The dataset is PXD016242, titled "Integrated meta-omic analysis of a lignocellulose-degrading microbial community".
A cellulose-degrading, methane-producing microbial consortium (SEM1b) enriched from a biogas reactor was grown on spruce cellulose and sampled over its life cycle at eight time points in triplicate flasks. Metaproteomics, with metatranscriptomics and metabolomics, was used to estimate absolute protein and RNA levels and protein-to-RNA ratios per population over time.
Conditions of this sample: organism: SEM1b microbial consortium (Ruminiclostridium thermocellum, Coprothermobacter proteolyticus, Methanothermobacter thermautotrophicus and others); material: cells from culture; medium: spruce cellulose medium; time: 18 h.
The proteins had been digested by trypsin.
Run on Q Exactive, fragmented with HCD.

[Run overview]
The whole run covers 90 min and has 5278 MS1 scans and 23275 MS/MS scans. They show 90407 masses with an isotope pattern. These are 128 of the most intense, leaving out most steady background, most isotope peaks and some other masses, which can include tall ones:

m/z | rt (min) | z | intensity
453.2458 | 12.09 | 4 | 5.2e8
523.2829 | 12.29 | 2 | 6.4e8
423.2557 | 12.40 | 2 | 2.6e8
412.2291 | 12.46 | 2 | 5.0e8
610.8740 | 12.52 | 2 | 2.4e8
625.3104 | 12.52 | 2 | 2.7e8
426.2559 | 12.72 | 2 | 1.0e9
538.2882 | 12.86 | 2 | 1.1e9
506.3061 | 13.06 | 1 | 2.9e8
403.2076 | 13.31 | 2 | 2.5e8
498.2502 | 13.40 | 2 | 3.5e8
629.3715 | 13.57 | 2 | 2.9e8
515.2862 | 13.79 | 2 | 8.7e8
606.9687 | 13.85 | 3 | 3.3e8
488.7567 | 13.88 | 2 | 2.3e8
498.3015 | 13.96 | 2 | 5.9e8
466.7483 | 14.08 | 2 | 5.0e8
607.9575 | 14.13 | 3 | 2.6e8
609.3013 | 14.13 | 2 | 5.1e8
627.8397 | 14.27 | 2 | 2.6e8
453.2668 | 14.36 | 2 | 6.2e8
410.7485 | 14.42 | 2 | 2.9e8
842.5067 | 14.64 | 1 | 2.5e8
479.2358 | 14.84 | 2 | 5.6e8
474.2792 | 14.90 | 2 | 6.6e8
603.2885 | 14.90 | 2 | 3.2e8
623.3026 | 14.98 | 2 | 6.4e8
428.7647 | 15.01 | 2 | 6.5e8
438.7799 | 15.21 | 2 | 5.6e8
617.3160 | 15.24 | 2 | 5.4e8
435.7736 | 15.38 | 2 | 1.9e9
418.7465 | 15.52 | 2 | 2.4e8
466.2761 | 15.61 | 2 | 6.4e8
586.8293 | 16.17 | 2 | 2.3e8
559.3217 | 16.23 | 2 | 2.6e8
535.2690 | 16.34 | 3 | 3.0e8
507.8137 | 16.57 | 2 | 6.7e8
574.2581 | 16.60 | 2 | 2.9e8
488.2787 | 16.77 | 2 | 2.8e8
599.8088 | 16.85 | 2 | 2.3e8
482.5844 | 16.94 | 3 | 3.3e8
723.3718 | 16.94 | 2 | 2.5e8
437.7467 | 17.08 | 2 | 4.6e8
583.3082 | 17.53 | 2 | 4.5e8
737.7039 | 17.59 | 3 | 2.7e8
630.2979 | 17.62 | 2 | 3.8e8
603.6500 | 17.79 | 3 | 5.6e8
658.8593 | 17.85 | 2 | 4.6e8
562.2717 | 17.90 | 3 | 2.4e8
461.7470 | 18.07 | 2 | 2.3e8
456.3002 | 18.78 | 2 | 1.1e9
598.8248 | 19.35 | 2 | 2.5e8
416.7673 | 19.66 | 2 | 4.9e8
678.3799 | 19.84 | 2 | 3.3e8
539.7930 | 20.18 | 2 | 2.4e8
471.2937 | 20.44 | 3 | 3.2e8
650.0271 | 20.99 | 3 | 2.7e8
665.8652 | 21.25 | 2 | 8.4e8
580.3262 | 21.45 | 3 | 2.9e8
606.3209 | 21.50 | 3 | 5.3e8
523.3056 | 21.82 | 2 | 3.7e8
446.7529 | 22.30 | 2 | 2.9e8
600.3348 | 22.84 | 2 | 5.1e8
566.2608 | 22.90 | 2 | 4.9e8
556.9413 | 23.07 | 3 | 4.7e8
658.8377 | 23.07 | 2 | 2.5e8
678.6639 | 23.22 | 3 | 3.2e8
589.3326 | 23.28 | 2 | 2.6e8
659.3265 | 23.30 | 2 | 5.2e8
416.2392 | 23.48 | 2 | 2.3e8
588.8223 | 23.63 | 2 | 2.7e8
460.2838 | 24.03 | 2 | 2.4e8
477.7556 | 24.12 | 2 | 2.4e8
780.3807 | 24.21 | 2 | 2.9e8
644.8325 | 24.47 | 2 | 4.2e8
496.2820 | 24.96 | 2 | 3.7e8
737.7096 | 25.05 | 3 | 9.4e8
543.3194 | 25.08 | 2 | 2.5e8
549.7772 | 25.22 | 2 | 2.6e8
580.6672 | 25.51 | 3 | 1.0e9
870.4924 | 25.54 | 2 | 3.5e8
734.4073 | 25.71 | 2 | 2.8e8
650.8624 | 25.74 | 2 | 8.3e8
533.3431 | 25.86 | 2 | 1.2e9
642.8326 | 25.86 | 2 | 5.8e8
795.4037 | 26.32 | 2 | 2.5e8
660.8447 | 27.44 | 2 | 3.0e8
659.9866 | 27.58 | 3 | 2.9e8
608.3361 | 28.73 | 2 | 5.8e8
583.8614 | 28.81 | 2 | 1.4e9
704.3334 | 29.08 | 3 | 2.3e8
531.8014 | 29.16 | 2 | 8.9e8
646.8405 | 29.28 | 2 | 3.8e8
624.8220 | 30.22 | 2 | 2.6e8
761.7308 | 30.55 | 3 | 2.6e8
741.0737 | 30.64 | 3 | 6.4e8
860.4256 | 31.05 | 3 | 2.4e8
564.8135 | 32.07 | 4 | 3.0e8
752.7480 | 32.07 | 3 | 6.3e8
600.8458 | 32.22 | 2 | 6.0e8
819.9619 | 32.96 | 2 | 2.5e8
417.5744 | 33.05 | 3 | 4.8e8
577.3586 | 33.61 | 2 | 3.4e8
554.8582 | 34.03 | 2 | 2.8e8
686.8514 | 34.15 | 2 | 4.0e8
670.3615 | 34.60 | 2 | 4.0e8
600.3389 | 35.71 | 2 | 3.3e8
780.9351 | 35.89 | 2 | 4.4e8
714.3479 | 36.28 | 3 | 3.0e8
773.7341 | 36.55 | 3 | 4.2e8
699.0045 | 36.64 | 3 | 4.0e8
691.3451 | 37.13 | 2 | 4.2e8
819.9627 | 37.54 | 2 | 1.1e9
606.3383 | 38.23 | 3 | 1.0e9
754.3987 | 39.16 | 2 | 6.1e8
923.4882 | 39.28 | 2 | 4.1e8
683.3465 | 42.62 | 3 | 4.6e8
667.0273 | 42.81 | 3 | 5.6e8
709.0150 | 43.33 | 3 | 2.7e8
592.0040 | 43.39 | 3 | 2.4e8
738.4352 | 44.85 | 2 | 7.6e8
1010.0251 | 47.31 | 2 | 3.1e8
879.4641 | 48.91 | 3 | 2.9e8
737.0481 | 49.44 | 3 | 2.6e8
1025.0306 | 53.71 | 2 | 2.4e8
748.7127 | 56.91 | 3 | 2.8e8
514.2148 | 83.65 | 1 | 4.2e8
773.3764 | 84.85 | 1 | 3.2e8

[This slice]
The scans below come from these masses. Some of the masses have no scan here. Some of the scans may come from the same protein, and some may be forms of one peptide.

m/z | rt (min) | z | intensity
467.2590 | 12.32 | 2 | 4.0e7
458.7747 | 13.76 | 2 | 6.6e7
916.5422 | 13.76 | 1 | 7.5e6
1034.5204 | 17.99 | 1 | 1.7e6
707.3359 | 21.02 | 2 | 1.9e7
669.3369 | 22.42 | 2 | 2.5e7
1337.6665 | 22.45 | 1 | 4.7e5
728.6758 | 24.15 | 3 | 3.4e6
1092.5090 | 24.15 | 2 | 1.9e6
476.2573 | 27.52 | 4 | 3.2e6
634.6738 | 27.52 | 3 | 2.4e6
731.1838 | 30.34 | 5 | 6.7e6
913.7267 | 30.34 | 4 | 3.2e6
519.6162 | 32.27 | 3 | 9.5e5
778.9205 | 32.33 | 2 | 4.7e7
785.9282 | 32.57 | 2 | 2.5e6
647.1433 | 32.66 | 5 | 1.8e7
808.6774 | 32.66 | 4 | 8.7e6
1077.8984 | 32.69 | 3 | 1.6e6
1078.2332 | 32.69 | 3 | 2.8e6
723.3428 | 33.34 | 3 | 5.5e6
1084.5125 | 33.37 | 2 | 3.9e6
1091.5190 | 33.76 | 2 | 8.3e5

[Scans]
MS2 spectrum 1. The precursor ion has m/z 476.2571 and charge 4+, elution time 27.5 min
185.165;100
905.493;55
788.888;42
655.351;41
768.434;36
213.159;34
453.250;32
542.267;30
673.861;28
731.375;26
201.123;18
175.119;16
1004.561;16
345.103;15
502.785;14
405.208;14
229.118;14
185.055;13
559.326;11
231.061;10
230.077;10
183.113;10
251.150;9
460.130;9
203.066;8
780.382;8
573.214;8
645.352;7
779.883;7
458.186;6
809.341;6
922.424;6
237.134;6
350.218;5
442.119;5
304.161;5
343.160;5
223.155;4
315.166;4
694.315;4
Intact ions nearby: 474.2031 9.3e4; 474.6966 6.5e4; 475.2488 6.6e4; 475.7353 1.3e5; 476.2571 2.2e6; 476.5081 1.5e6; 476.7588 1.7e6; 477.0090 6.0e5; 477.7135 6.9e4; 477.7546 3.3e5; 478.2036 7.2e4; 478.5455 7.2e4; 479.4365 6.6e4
Identified fragments: y1 at 175.119, y2 at 304.161, y3 at 405.208, y4 at 542.267, y5 at 655.351, y6 at 768.434, y7 at 905.493, y7^2+ at 453.250, y8 at 1004.561, y8^2+ at 502.785, y9^2+ at 559.326, y11^2+ at 645.352, y12^2+ at 673.861, y13^2+ at 731.375, y14^2+ at 788.888, b2 at 213.159, y14-H2O^2+ at 779.883, y14-NH3^2+ at 780.382, a2 at 185.165, internal ID-CO at 201.123, internal DD-CO at 203.066, internal HL-CO at 223.155, internal ID at 229.118, internal DGG at 230.077, internal DD at 231.061, internal VH at 237.134, internal HL at 251.150, internal GGDL at 343.160, internal DDGG at 345.103, internal LVH at 350.218
Top candidate: IVIDDGGDLVHLLHTER
Confidence in the match: 99%
Protein: Adenosylhomocysteinase (ahcY, A3DEQ3, Acetivibrio thermocellus)

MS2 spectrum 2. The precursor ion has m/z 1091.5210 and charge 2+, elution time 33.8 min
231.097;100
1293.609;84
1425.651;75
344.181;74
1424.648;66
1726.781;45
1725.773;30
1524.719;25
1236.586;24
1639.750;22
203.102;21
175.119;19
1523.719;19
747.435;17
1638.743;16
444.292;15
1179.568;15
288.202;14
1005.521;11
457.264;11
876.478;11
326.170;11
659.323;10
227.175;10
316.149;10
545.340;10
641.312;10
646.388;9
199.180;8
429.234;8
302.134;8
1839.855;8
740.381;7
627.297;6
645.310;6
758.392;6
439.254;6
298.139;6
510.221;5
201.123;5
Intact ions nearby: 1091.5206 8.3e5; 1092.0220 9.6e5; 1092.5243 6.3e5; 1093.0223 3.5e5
Identified fragments: y1 at 175.119, y2 at 288.202, y4 at 444.292, y5 at 545.340, y6 at 646.388, y7 at 747.435, y8 at 876.478, y9 at 1005.521, y10 at 1179.568, y11 at 1236.586, y12 at 1293.609, y13 at 1424.648, y14 at 1523.719, y15 at 1638.743, y16 at 1725.773, b2 at 231.097, b3 at 344.181, b4 at 457.264, b6 at 659.323, b7 at 758.392, b3-H2O at 326.170, b4-H2O at 439.254, b6-H2O at 641.312, b7-H2O at 740.381, a2 at 203.102, internal LL-CO at 199.180, internal LS at 201.123, internal LL at 227.175, internal LSD-H2O at 298.139, internal SDV at 302.134, internal LSD at 316.149, internal LLSD at 429.234, y13 isotope at 1425.651, y14 isotope at 1524.719, y15 isotope at 1639.750, y16 isotope at 1726.781
Top candidate: TELLSDVMGGC(pam)EETTTGVIR
Confidence in the match: 90%
Protein: Adenosylhomocysteinase (ahcY, A3DEQ3, Acetivibrio thermocellus)

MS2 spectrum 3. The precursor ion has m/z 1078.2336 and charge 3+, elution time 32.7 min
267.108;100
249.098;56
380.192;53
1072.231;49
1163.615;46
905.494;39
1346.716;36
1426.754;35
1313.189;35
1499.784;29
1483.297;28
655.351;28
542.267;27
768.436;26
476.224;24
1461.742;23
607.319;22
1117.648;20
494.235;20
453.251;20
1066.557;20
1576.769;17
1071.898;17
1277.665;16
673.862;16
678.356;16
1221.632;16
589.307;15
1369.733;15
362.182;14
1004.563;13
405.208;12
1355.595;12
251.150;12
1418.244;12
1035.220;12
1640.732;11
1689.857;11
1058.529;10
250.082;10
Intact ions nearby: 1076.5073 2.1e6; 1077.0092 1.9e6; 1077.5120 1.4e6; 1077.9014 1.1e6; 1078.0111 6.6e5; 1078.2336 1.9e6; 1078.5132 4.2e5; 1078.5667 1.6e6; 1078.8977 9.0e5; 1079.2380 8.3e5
Identified fragments: y3 at 405.208, y4 at 542.267, y5 at 655.351, y6 at 768.436, y7 at 905.494, y7^2+ at 453.251, y8 at 1004.563, y9 at 1117.648, y12 at 1346.716, y12^2+ at 673.862, y13 at 1461.742, y14 at 1576.769, y15 at 1689.857, y21^2+ at 1163.615, y23^2+ at 1277.665, y24^2+ at 1313.189, y25^2+ at 1369.733, y26^2+ at 1426.754, y27^2+ at 1483.297, b2 at 267.108, b3 at 380.192, b4 at 494.235, b5 at 607.319, b6 at 678.356, y26-NH3^2+ at 1418.244, b2-H2O at 249.098, b3-H2O at 362.182, b4-H2O at 476.224, b5-H2O at 589.307, precursor-H2O^3+ at 1071.898, precursor-NH3^3+ at 1072.231, internal HL at 251.150
Top candidate: EHLNLALDGRPNIVIDDGGDLVHLLHTER with an M+1 precursor
Confidence in the match: 99%
Protein: Adenosylhomocysteinase (ahcY, A3DEQ3, Acetivibrio thermocellus)

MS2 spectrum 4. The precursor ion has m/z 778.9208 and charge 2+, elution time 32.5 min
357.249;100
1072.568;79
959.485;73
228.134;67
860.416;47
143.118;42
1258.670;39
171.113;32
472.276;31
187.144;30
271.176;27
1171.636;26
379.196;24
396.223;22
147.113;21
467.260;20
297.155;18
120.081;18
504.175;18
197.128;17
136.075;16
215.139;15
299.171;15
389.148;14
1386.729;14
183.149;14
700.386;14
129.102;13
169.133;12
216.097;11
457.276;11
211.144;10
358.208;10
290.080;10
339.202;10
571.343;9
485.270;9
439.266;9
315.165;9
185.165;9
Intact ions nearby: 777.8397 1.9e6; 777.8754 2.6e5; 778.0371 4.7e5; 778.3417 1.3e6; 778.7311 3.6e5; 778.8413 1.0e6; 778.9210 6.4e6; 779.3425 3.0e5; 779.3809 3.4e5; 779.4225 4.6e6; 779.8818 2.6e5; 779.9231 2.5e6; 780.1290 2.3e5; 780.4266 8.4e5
Identified fragments: y1 at 147.113, y3 at 357.249, y4 at 472.276, y5 at 571.343, y6 at 700.386, y7 at 860.416, y8 at 959.485, y9 at 1072.568, y10 at 1171.636, y11 at 1258.670, y13 at 1386.729, b2 at 171.113, b3 at 228.134, b4 at 299.171, b6 at 485.270, y1-H2O at 129.102, b6-H2O at 467.260, a2 at 143.118, a4 at 271.176, a6 at 457.276, internal PI-CO at 183.149, internal PI at 211.144, internal GAS at 216.097, internal C(cam)E at 290.080, internal GASV at 315.165, internal VC(cam)E at 389.148, internal C(cam)EVD at 504.175
Top candidate: GLGASVIVC(cam)EVDPIK
Confidence in the match: 99%
Protein: Adenosylhomocysteinase (ahcY, A3DEQ3, Acetivibrio thermocellus)

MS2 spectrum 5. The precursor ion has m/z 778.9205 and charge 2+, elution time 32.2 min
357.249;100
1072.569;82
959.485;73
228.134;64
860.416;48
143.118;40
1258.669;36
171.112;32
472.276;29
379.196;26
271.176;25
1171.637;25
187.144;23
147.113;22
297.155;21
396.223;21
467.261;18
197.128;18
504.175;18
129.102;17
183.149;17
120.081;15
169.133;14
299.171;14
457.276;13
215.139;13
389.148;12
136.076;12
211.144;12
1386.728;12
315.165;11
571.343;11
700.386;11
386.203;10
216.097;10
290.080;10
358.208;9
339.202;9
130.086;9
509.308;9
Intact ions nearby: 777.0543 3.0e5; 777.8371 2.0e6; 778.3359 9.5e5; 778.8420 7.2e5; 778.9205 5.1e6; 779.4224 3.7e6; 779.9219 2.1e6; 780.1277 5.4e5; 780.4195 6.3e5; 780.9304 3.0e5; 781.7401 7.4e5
Same precursor as scan 4 and at about the same time. Recurring here: that scan's y5, y6, y7, y8, y9, y10, y11 and y13.
Identified fragments: y1 at 147.113, y3 at 357.249, y4 at 472.276, y5 at 571.343, y6 at 700.386, y7 at 860.416, y8 at 959.485, y9 at 1072.569, y10 at 1171.637, y11 at 1258.669, y13 at 1386.728, b2 at 171.112, b3 at 228.134, b4 at 299.171, b5 at 386.203, y1-H2O at 129.102, y1-NH3 at 130.086, b6-H2O at 467.261, a2 at 143.118, a4 at 271.176, a5 at 358.208, internal PI-CO at 183.149, internal PI at 211.144, internal GAS at 216.097, internal C(cam)E at 290.080, internal GASV at 315.165, internal VC(cam)E at 389.148, internal C(cam)EVD at 504.175
Top candidate: GLGASVIVC(cam)EVDPIK
Confidence in the match: 99%
Protein: Adenosylhomocysteinase (ahcY, A3DEQ3, Acetivibrio thermocellus)

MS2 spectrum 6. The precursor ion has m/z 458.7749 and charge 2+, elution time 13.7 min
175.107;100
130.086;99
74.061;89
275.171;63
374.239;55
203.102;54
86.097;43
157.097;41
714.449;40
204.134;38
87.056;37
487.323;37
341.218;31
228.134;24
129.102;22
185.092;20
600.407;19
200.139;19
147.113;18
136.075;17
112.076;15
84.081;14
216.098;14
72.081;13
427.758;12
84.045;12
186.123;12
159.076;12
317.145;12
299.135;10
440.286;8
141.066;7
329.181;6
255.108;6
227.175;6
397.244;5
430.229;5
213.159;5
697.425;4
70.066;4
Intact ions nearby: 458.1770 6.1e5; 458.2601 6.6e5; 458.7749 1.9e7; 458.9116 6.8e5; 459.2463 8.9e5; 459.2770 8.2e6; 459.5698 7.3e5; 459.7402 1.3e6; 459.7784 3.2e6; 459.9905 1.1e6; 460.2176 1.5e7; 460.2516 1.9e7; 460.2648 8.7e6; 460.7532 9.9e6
Identified fragments: y1 at 147.113, y2 at 204.134, y3 at 275.171, y4 at 374.239, y5 at 487.323, y6 at 600.407, y7 at 714.449, b2 at 203.102, b3 at 317.145, b4 at 430.229, y1-H2O at 129.102, y1-NH3 at 130.086, y2-H2O at 186.123, y7-NH3 at 697.425, b2-H2O at 185.092, b3-H2O at 299.135, a1 at 74.061, a2 at 175.107, internal NL-CO at 200.139, internal IV at 213.159, internal TN at 216.098, internal LI at 227.175, internal NL at 228.134, internal TNL at 329.181, internal NLI at 341.218, internal NLIV at 440.286, immonium V at 72.081, immonium K-NH3 at 84.081, immonium L/I at 86.097, immonium N at 87.056
Top candidate: TTNLIVAGK
Confidence in the match: 99%
Protein: Adenosylhomocysteinase (ahcY, A3DEQ3, Acetivibrio thermocellus)

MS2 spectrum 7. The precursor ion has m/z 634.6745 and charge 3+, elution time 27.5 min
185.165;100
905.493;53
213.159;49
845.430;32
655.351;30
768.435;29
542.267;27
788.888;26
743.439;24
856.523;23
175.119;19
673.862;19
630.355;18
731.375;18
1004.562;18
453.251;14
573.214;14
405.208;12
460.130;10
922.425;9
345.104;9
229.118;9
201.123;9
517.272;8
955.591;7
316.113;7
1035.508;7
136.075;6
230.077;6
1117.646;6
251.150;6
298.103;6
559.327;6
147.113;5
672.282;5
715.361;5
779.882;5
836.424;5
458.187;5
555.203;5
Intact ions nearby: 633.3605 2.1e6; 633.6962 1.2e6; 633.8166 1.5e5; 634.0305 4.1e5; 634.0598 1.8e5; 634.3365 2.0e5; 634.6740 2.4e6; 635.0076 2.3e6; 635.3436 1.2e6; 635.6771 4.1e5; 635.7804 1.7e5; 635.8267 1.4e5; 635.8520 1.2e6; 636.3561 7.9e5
Same neutral mass as scan 1, in a different charge state and at about the same time. Recurring here: that scan's y6, y7, y7^2+, y8, y9^2+, y12^2+, y13^2+ and y14^2+.
Identified fragments: y1 at 175.119, y3 at 405.208, y4 at 542.267, y5 at 655.351, y6 at 768.435, y7 at 905.493, y7^2+ at 453.251, y8 at 1004.562, y9 at 1117.646, y9^2+ at 559.327, y12^2+ at 673.862, y13^2+ at 731.375, y14^2+ at 788.888, y15^2+ at 845.430, b2 at 213.159, y14-H2O^2+ at 779.882, y15-H2O^2+ at 836.424, a2 at 185.165, internal ID-CO at 201.123, internal ID at 229.118, internal DGG at 230.077, internal HL at 251.150, internal DDGG at 345.104
Top candidate: IVIDDGGDLVHLLHTER
Confidence in the match: 99%
Protein: Adenosylhomocysteinase (ahcY, A3DEQ3, Acetivibrio thermocellus)

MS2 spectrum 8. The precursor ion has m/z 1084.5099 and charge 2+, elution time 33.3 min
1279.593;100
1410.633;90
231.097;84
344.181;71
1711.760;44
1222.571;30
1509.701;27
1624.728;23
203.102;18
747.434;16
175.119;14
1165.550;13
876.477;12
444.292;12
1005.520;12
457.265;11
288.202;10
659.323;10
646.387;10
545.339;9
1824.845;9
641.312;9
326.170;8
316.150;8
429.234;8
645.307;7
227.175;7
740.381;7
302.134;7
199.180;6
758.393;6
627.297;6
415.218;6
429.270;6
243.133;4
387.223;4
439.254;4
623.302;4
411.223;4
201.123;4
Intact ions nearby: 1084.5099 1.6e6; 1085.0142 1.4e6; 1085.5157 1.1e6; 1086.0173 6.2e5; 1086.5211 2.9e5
Against scan 2, this peptide measures about 14.02 Da lighter. Shared peaks include scan 2's y1, y2, y4, y5, y6, y7, y8 and y9. Moved by the same mass: scan 2's y10 to 1165.550, y11 to 1222.571, y12 to 1279.593, y13 to 1410.633, y14 to 1509.701.
Identified fragments: y1 at 175.119, y2 at 288.202, y4 at 444.292, y5 at 545.339, y6 at 646.387, y7 at 747.434, y8 at 876.477, y9 at 1005.520, y10 at 1165.550, y11 at 1222.571, y12 at 1279.593, y13 at 1410.633, y14 at 1509.701, y15 at 1624.728, y16 at 1711.760, y17 at 1824.845, b2 at 231.097, b3 at 344.181, b4 at 457.265, b6 at 659.323, b7 at 758.393, b3-H2O at 326.170, b4-H2O at 439.254, b6-H2O at 641.312, b7-H2O at 740.381, a2 at 203.102, a4 at 429.270, internal LL-CO at 199.180, internal LS at 201.123, internal LL at 227.175, internal EL at 243.133, internal SDV at 302.134, internal LSD at 316.150, internal LSDV at 415.218, internal LLSD at 429.234
Top candidate: TELLSDVMGGC(cam)EETTTGVIR
Confidence in the match: 99%
Protein: Adenosylhomocysteinase (ahcY, A3DEQ3, Acetivibrio thermocellus)

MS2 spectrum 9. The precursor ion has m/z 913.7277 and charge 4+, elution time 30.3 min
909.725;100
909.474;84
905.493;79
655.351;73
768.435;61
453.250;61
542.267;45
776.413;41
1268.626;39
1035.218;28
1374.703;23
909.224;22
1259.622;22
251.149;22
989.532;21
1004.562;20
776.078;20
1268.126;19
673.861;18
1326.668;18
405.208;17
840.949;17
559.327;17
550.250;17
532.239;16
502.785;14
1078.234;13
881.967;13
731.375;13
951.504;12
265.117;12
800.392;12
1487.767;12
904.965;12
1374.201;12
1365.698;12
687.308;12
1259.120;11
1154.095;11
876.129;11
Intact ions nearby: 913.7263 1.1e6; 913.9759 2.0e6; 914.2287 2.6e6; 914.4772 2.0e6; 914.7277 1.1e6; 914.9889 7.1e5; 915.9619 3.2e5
Compared with scan 7, the neutral mass is about 1749.88 Da heavier. Shared peaks include that scan's y5, y6, y7, y7^2+, y8, y9^2+, y12^2+ and y13^2+.
Identified fragments: y3 at 405.208, y4 at 542.267, y5 at 655.351, y6 at 768.435, y7 at 905.493, y7^2+ at 453.250, y8 at 1004.562, y8^2+ at 502.785, y9^2+ at 559.327, y12^2+ at 673.861, y13^2+ at 731.375, y17^2+ at 951.504, y21^3+ at 776.078, b4 at 550.250, b5 at 687.308, b6 at 800.392, b11 at 1326.668, b23^2+ at 1268.126, b25^2+ at 1374.201, b4-H2O at 532.239, b23-H2O^2+ at 1259.120, b23-NH3^2+ at 1259.622, a2 at 265.117, precursor-H2O^4+ at 909.224, precursor-NH3^4+ at 909.474, internal HL at 251.149, y21^3+ isotope at 776.413, precursor-NH3^4+ isotope at 909.725, b23^2+ isotope at 1268.626, b25^2+ isotope at 1374.703
Top candidate: EYKEHLNLALDGRPNIVIDDGGDLVHLLHTER
Confidence in the match: 90%
Protein: Adenosylhomocysteinase (ahcY, A3DEQ3, Acetivibrio thermocellus)

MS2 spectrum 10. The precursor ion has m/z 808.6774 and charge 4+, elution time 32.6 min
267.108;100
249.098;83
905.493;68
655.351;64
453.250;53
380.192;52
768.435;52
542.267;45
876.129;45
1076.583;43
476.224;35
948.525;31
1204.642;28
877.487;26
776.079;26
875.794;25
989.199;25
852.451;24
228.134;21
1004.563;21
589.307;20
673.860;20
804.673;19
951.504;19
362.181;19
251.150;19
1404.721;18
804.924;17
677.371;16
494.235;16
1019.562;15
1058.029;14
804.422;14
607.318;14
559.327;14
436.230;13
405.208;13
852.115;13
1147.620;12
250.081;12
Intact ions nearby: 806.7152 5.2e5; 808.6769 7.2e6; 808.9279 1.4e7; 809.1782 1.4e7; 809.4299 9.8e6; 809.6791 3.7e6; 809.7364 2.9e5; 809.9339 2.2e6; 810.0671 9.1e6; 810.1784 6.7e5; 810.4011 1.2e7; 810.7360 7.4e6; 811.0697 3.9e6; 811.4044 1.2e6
Compared with scan 9, the neutral mass is about 420.20 Da lighter. Recurring here: that scan's y6, y7, y7^2+, y8, y9^2+, y12^2+, y17^2+ and y21^3+. Shifted by that mass, divided by the ion's charge: that scan's b5 to 267.108 (b2 here), b6 to 380.192 (b3 here), b23^2+ to 1058.029 (b20^2+ here).
Identified fragments: y3 at 405.208, y4 at 542.267, y5 at 655.351, y6 at 768.435, y7 at 905.493, y7^2+ at 453.250, y8 at 1004.563, y9^2+ at 559.327, y12^2+ at 673.860, y17^2+ at 951.504, y21^3+ at 776.079, y23^3+ at 852.115, y24^3+ at 875.794, y27^3+ at 989.199, b2 at 267.108, b3 at 380.192, b4 at 494.235, b5 at 607.318, b20^2+ at 1058.029, b2-H2O at 249.098, b3-H2O at 362.181, b4-H2O at 476.224, b5-H2O at 589.307, precursor-NH3^4+ at 804.422, internal LN at 228.134, internal HL at 251.150, precursor-NH3^4+ isotope at 804.673, precursor-NH3^4+ 2nd isotope at 804.924, y23^3+ isotope at 852.451, y24^3+ isotope at 876.129
Top candidate: EHLNLALDGRPNIVIDDGGDLVHLLHTER
Confidence in the match: 99%
Protein: Adenosylhomocysteinase (ahcY, A3DEQ3, Acetivibrio thermocellus)

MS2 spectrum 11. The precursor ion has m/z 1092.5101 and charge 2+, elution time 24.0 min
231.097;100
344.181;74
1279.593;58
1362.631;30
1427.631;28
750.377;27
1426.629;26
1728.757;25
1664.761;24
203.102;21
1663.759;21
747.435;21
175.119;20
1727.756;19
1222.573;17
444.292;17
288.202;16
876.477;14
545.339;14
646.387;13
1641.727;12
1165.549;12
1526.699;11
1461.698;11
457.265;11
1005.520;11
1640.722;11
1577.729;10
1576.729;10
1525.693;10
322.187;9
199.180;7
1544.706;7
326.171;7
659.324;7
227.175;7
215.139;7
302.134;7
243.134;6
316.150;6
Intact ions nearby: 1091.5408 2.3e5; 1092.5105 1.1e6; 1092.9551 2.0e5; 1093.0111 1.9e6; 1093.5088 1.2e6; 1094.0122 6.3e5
Against scan 8, this peptide measures about 16.00 Da heavier. Shared peaks include scan 8's y5, y6, y7, y8, y9, y10, y11 and y12. Shifted by that mass: that scan's y13 to 1426.629, y14 to 1525.693, y15 to 1640.722, y16 to 1727.756.
Identified fragments: y1 at 175.119, y2 at 288.202, y4 at 444.292, y5 at 545.339, y6 at 646.387, y7 at 747.435, y8 at 876.477, y9 at 1005.520, y10 at 1165.549, y11 at 1222.573, y12 at 1279.593, y13 at 1426.629, y14 at 1525.693, y15 at 1640.722, y16 at 1727.756, b2 at 231.097, b3 at 344.181, b4 at 457.265, b6 at 659.324, y13-CH4SO at 1362.631, y14-CH4SO at 1461.698, y15-CH4SO at 1576.729, y16-CH4SO at 1663.759, b3-H2O at 326.171, a2 at 203.102, internal LL-CO at 199.180, internal EL-CO at 215.139, internal LL at 227.175, internal EL at 243.134, internal SDV at 302.134, internal LSD at 316.150, y13 isotope at 1427.631, y14 isotope at 1526.699, y15-CH4SO isotope at 1577.729, y15 isotope at 1641.727, y16-CH4SO isotope at 1664.761, y16 isotope at 1728.757
Top candidate: TELLSDVM(ox)GGC(cam)EETTTGVIR
Confidence in the match: 99%
Protein: Adenosylhomocysteinase (ahcY, A3DEQ3, Acetivibrio thermocellus)

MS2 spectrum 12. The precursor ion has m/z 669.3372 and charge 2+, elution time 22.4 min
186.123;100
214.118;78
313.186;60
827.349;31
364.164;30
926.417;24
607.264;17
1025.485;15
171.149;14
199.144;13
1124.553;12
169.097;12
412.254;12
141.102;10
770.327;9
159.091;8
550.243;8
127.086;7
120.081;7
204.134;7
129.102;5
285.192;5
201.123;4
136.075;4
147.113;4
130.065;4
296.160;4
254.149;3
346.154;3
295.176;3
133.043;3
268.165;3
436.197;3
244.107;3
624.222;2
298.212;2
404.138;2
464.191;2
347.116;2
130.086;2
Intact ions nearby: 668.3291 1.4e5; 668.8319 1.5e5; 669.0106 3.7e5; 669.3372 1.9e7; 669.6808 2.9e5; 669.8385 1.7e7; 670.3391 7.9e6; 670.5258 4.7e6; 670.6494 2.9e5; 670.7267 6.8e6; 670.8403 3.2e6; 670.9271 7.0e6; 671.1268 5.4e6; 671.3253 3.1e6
Identified fragments: y1 at 147.113, y2 at 204.134, y3 at 364.164, y4 at 550.243, y5 at 607.264, y6 at 770.327, y7 at 827.349, y8 at 926.417, y9 at 1025.485, y10 at 1124.553, b2 at 214.118, b3 at 313.186, b4 at 412.254, y1-H2O at 129.102, y1-NH3 at 130.086, y3-H2O at 346.154, b3-H2O at 295.176, b3-NH3 at 296.160, a2 at 186.123, a3 at 285.192, internal VV-CO at 171.149, internal VV at 199.144, internal GW at 244.107, internal VVV at 298.212, internal WC(cam) at 347.116, internal GWC(cam) at 404.138, internal GYGW at 464.191, immonium C(cam) at 133.043, immonium Y at 136.075, immonium W at 159.091
Top candidate: NVVVVGYGWC(cam)GK
Confidence in the match: 99%
Protein: Adenosylhomocysteinase (ahcY, A3DEQ3, Acetivibrio thermocellus)

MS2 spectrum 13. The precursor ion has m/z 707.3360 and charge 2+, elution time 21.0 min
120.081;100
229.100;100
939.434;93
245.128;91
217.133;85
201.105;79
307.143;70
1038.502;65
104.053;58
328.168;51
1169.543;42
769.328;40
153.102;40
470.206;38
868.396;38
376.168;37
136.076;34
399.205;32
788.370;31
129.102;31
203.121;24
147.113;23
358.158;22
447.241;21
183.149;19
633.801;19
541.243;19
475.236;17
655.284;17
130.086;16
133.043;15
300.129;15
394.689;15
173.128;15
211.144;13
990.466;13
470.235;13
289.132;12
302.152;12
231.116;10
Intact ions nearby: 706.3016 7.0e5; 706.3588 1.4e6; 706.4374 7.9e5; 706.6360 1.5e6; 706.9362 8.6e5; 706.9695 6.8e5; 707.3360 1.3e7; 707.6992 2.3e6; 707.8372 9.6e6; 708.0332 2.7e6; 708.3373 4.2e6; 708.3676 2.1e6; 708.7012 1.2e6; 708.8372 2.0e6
Identified fragments: y1 at 147.113, y2 at 307.143, y3 at 470.206, y4 at 541.243, y5 at 655.284, y6 at 769.328, y7 at 868.396, y8 at 939.434, y9 at 1038.502, y10 at 1169.543, y11^2+ at 633.801, b2 at 245.128, b3 at 376.168, b4 at 475.236, y1-H2O at 129.102, y1-NH3 at 130.086, y2-H2O at 289.132, b3-H2O at 358.158, a2 at 217.133, a4 at 447.241, internal PM-CO at 201.105, internal MV-CO at 203.121, internal PM at 229.100, internal MV at 231.116, internal NNA at 300.129, internal MVA at 302.152, internal PMV at 328.168, internal PMVA at 399.205, immonium M at 104.053, immonium F at 120.081, immonium C(cam) at 133.043, immonium Y at 136.076
Top candidate: FPMVAVNNAYC(cam)K
Confidence in the match: 99%
Protein: Adenosylhomocysteinase (ahcY, A3DEQ3, Acetivibrio thermocellus)

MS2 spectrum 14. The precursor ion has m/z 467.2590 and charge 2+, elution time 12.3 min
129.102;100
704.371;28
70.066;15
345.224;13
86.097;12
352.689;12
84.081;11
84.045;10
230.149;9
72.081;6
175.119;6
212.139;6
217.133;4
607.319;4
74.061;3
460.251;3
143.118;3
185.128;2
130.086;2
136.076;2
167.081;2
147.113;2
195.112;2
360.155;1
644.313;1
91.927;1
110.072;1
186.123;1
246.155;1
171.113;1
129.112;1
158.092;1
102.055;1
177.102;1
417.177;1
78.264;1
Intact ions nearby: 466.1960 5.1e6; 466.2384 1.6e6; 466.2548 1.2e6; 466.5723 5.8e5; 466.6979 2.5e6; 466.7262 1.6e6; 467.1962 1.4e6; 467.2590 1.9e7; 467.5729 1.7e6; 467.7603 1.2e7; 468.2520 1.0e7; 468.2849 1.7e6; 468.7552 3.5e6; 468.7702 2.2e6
Identified fragments: y1 at 175.119, y3 at 345.224, y4 at 460.251, y5 at 607.319, y6 at 704.371, y6^2+ at 352.689, b2 at 230.149, y1-NH3 at 158.092, b2-H2O at 212.139, a1 at 74.061, internal GI-CO at 143.118, internal GI at 171.113, internal PFD at 360.155, internal PFDG at 417.177, immonium P at 70.066, immonium K-NH3 at 84.081, immonium L/I at 86.097, immonium R at 129.112
Top candidate: TKPFDGIR
Confidence in the match: 90%
Protein: Adenosylhomocysteinase (ahcY, A3DEQ3, Acetivibrio thermocellus)

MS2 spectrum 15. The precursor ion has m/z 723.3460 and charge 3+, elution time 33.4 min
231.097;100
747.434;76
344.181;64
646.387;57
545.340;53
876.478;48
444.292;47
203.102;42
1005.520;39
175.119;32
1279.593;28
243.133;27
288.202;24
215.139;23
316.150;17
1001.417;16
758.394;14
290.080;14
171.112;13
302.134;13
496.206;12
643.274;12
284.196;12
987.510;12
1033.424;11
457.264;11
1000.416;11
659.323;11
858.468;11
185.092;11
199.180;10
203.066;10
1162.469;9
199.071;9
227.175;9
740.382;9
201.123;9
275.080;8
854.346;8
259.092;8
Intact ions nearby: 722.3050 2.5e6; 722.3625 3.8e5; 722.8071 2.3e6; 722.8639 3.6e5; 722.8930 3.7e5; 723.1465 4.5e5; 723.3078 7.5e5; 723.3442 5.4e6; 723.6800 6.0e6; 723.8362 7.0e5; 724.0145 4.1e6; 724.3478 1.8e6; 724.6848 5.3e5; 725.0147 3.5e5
The same neutral mass as scan 8, at another charge and at about the same time. The peaks in common include scan 8's y2, y4, y5, y6, y7, y8, y9 and y12.
Identified fragments: y1 at 175.119, y2 at 288.202, y4 at 444.292, y5 at 545.340, y6 at 646.387, y7 at 747.434, y8 at 876.478, y9 at 1005.520, y12 at 1279.593, b2 at 231.097, b3 at 344.181, b4 at 457.264, b6 at 659.323, b7 at 758.394, y8-H2O at 858.468, y9-H2O at 987.510, b7-H2O at 740.382, a2 at 203.102, internal LL-CO at 199.180, internal LS at 201.123, internal SD at 203.066, internal EL-CO at 215.139, internal LL at 227.175, internal EL at 243.133, internal EE at 259.092, internal GGC(cam) at 275.080, internal C(cam)E at 290.080, internal SDV at 302.134, internal LSD at 316.150
Top candidate: TELLSDVMGGC(cam)EETTTGVIR
Confidence in the match: 99%
Protein: Adenosylhomocysteinase (ahcY, A3DEQ3, Acetivibrio thermocellus)
Apparently also in the isolation window: GILEENFFDM(ox)SK (2+), giving b2 at 171.112, b3 at 284.196, y4 at 496.206, y5 at 643.274, y8 at 1033.424, y9 at 1162.469

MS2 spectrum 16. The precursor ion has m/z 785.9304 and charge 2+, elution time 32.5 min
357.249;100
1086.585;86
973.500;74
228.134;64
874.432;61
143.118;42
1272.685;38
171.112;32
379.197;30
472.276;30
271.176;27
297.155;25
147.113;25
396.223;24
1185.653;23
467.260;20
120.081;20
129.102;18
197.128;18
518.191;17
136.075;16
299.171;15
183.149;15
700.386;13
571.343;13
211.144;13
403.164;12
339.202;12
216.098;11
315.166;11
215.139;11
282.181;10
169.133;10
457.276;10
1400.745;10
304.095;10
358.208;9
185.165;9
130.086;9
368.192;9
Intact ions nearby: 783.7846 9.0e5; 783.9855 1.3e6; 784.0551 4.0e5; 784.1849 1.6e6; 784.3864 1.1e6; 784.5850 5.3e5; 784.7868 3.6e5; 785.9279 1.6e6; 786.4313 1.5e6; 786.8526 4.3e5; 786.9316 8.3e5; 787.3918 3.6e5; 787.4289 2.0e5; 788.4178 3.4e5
Compared with scan 4, the neutral mass is about 14.02 Da heavier. Shared peaks include scan 4's b2, b3, b4, y1, y3, y4, y5 and y6. Shifted by that mass: scan 4's y7 to 874.432, y8 to 973.500, y9 to 1086.585, y10 to 1185.653, y11 to 1272.685.
Identified fragments: y1 at 147.113, y3 at 357.249, y4 at 472.276, y5 at 571.343, y6 at 700.386, y7 at 874.432, y8 at 973.500, y9 at 1086.585, y10 at 1185.653, y11 at 1272.685, y13 at 1400.745, b2 at 171.112, b3 at 228.134, b4 at 299.171, y1-H2O at 129.102, y1-NH3 at 130.086, b5-H2O at 368.192, b6-H2O at 467.260, a2 at 143.118, a4 at 271.176, internal PI-CO at 183.149, internal PI at 211.144, internal GAS at 216.098, internal C(pam)E at 304.095, internal GASV at 315.166, internal VC(pam)E at 403.164, internal C(pam)EVD at 518.191
Top candidate: GLGASVIVC(pam)EVDPIK
Confidence in the match: 90%
Protein: Adenosylhomocysteinase (ahcY, A3DEQ3, Acetivibrio thermocellus)

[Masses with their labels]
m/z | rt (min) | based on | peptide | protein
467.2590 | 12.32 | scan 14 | TKPFDGIR | ahcY
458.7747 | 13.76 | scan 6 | TTNLIVAGK | ahcY
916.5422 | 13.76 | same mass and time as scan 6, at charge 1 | TTNLIVAGK | ahcY
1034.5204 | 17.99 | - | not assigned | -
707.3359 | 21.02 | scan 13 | FPMVAVNNAYC(cam)K | ahcY
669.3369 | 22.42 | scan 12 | NVVVVGYGWC(cam)GK | ahcY
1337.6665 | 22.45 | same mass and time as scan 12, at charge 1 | NVVVVGYGWC(cam)GK | ahcY
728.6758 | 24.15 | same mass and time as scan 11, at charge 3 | TELLSDVM(ox)GGC(cam)EETTTGVIR | ahcY
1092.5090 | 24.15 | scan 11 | TELLSDVM(ox)GGC(cam)EETTTGVIR | ahcY
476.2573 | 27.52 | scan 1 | IVIDDGGDLVHLLHTER | ahcY
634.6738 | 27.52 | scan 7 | IVIDDGGDLVHLLHTER | ahcY
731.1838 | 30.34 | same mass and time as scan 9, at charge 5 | EYKEHLNLALDGRPNIVIDDGGDLVHLLHTER | ahcY
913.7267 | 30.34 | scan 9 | EYKEHLNLALDGRPNIVIDDGGDLVHLLHTER | ahcY
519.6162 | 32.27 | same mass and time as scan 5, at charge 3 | GLGASVIVC(cam)EVDPIK | ahcY
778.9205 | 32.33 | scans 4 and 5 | GLGASVIVC(cam)EVDPIK | ahcY
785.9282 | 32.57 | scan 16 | GLGASVIVC(pam)EVDPIK | ahcY
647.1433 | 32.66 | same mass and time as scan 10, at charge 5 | EHLNLALDGRPNIVIDDGGDLVHLLHTER | ahcY
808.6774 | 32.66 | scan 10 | EHLNLALDGRPNIVIDDGGDLVHLLHTER | ahcY
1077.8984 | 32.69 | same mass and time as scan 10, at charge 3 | EHLNLALDGRPNIVIDDGGDLVHLLHTER | ahcY
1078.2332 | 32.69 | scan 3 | EHLNLALDGRPNIVIDDGGDLVHLLHTER with an M+1 precursor | ahcY
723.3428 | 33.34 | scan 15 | TELLSDVMGGC(cam)EETTTGVIR | ahcY
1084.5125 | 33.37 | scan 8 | TELLSDVMGGC(cam)EETTTGVIR | ahcY
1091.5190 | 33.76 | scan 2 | TELLSDVMGGC(pam)EETTTGVIR | ahcY

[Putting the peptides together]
- Scans 1, 2, 3, 4, 5, 6, 7, 8, 9, 10, 11, 12, 13, 14, 15 and 16: 9 peptides of Adenosylhomocysteinase (ahcY, A3DEQ3, Acetivibrio thermocellus). These scans cover residues 38-45, 105-156, 168-179, 199-219 and 227-241 of its 414 residues.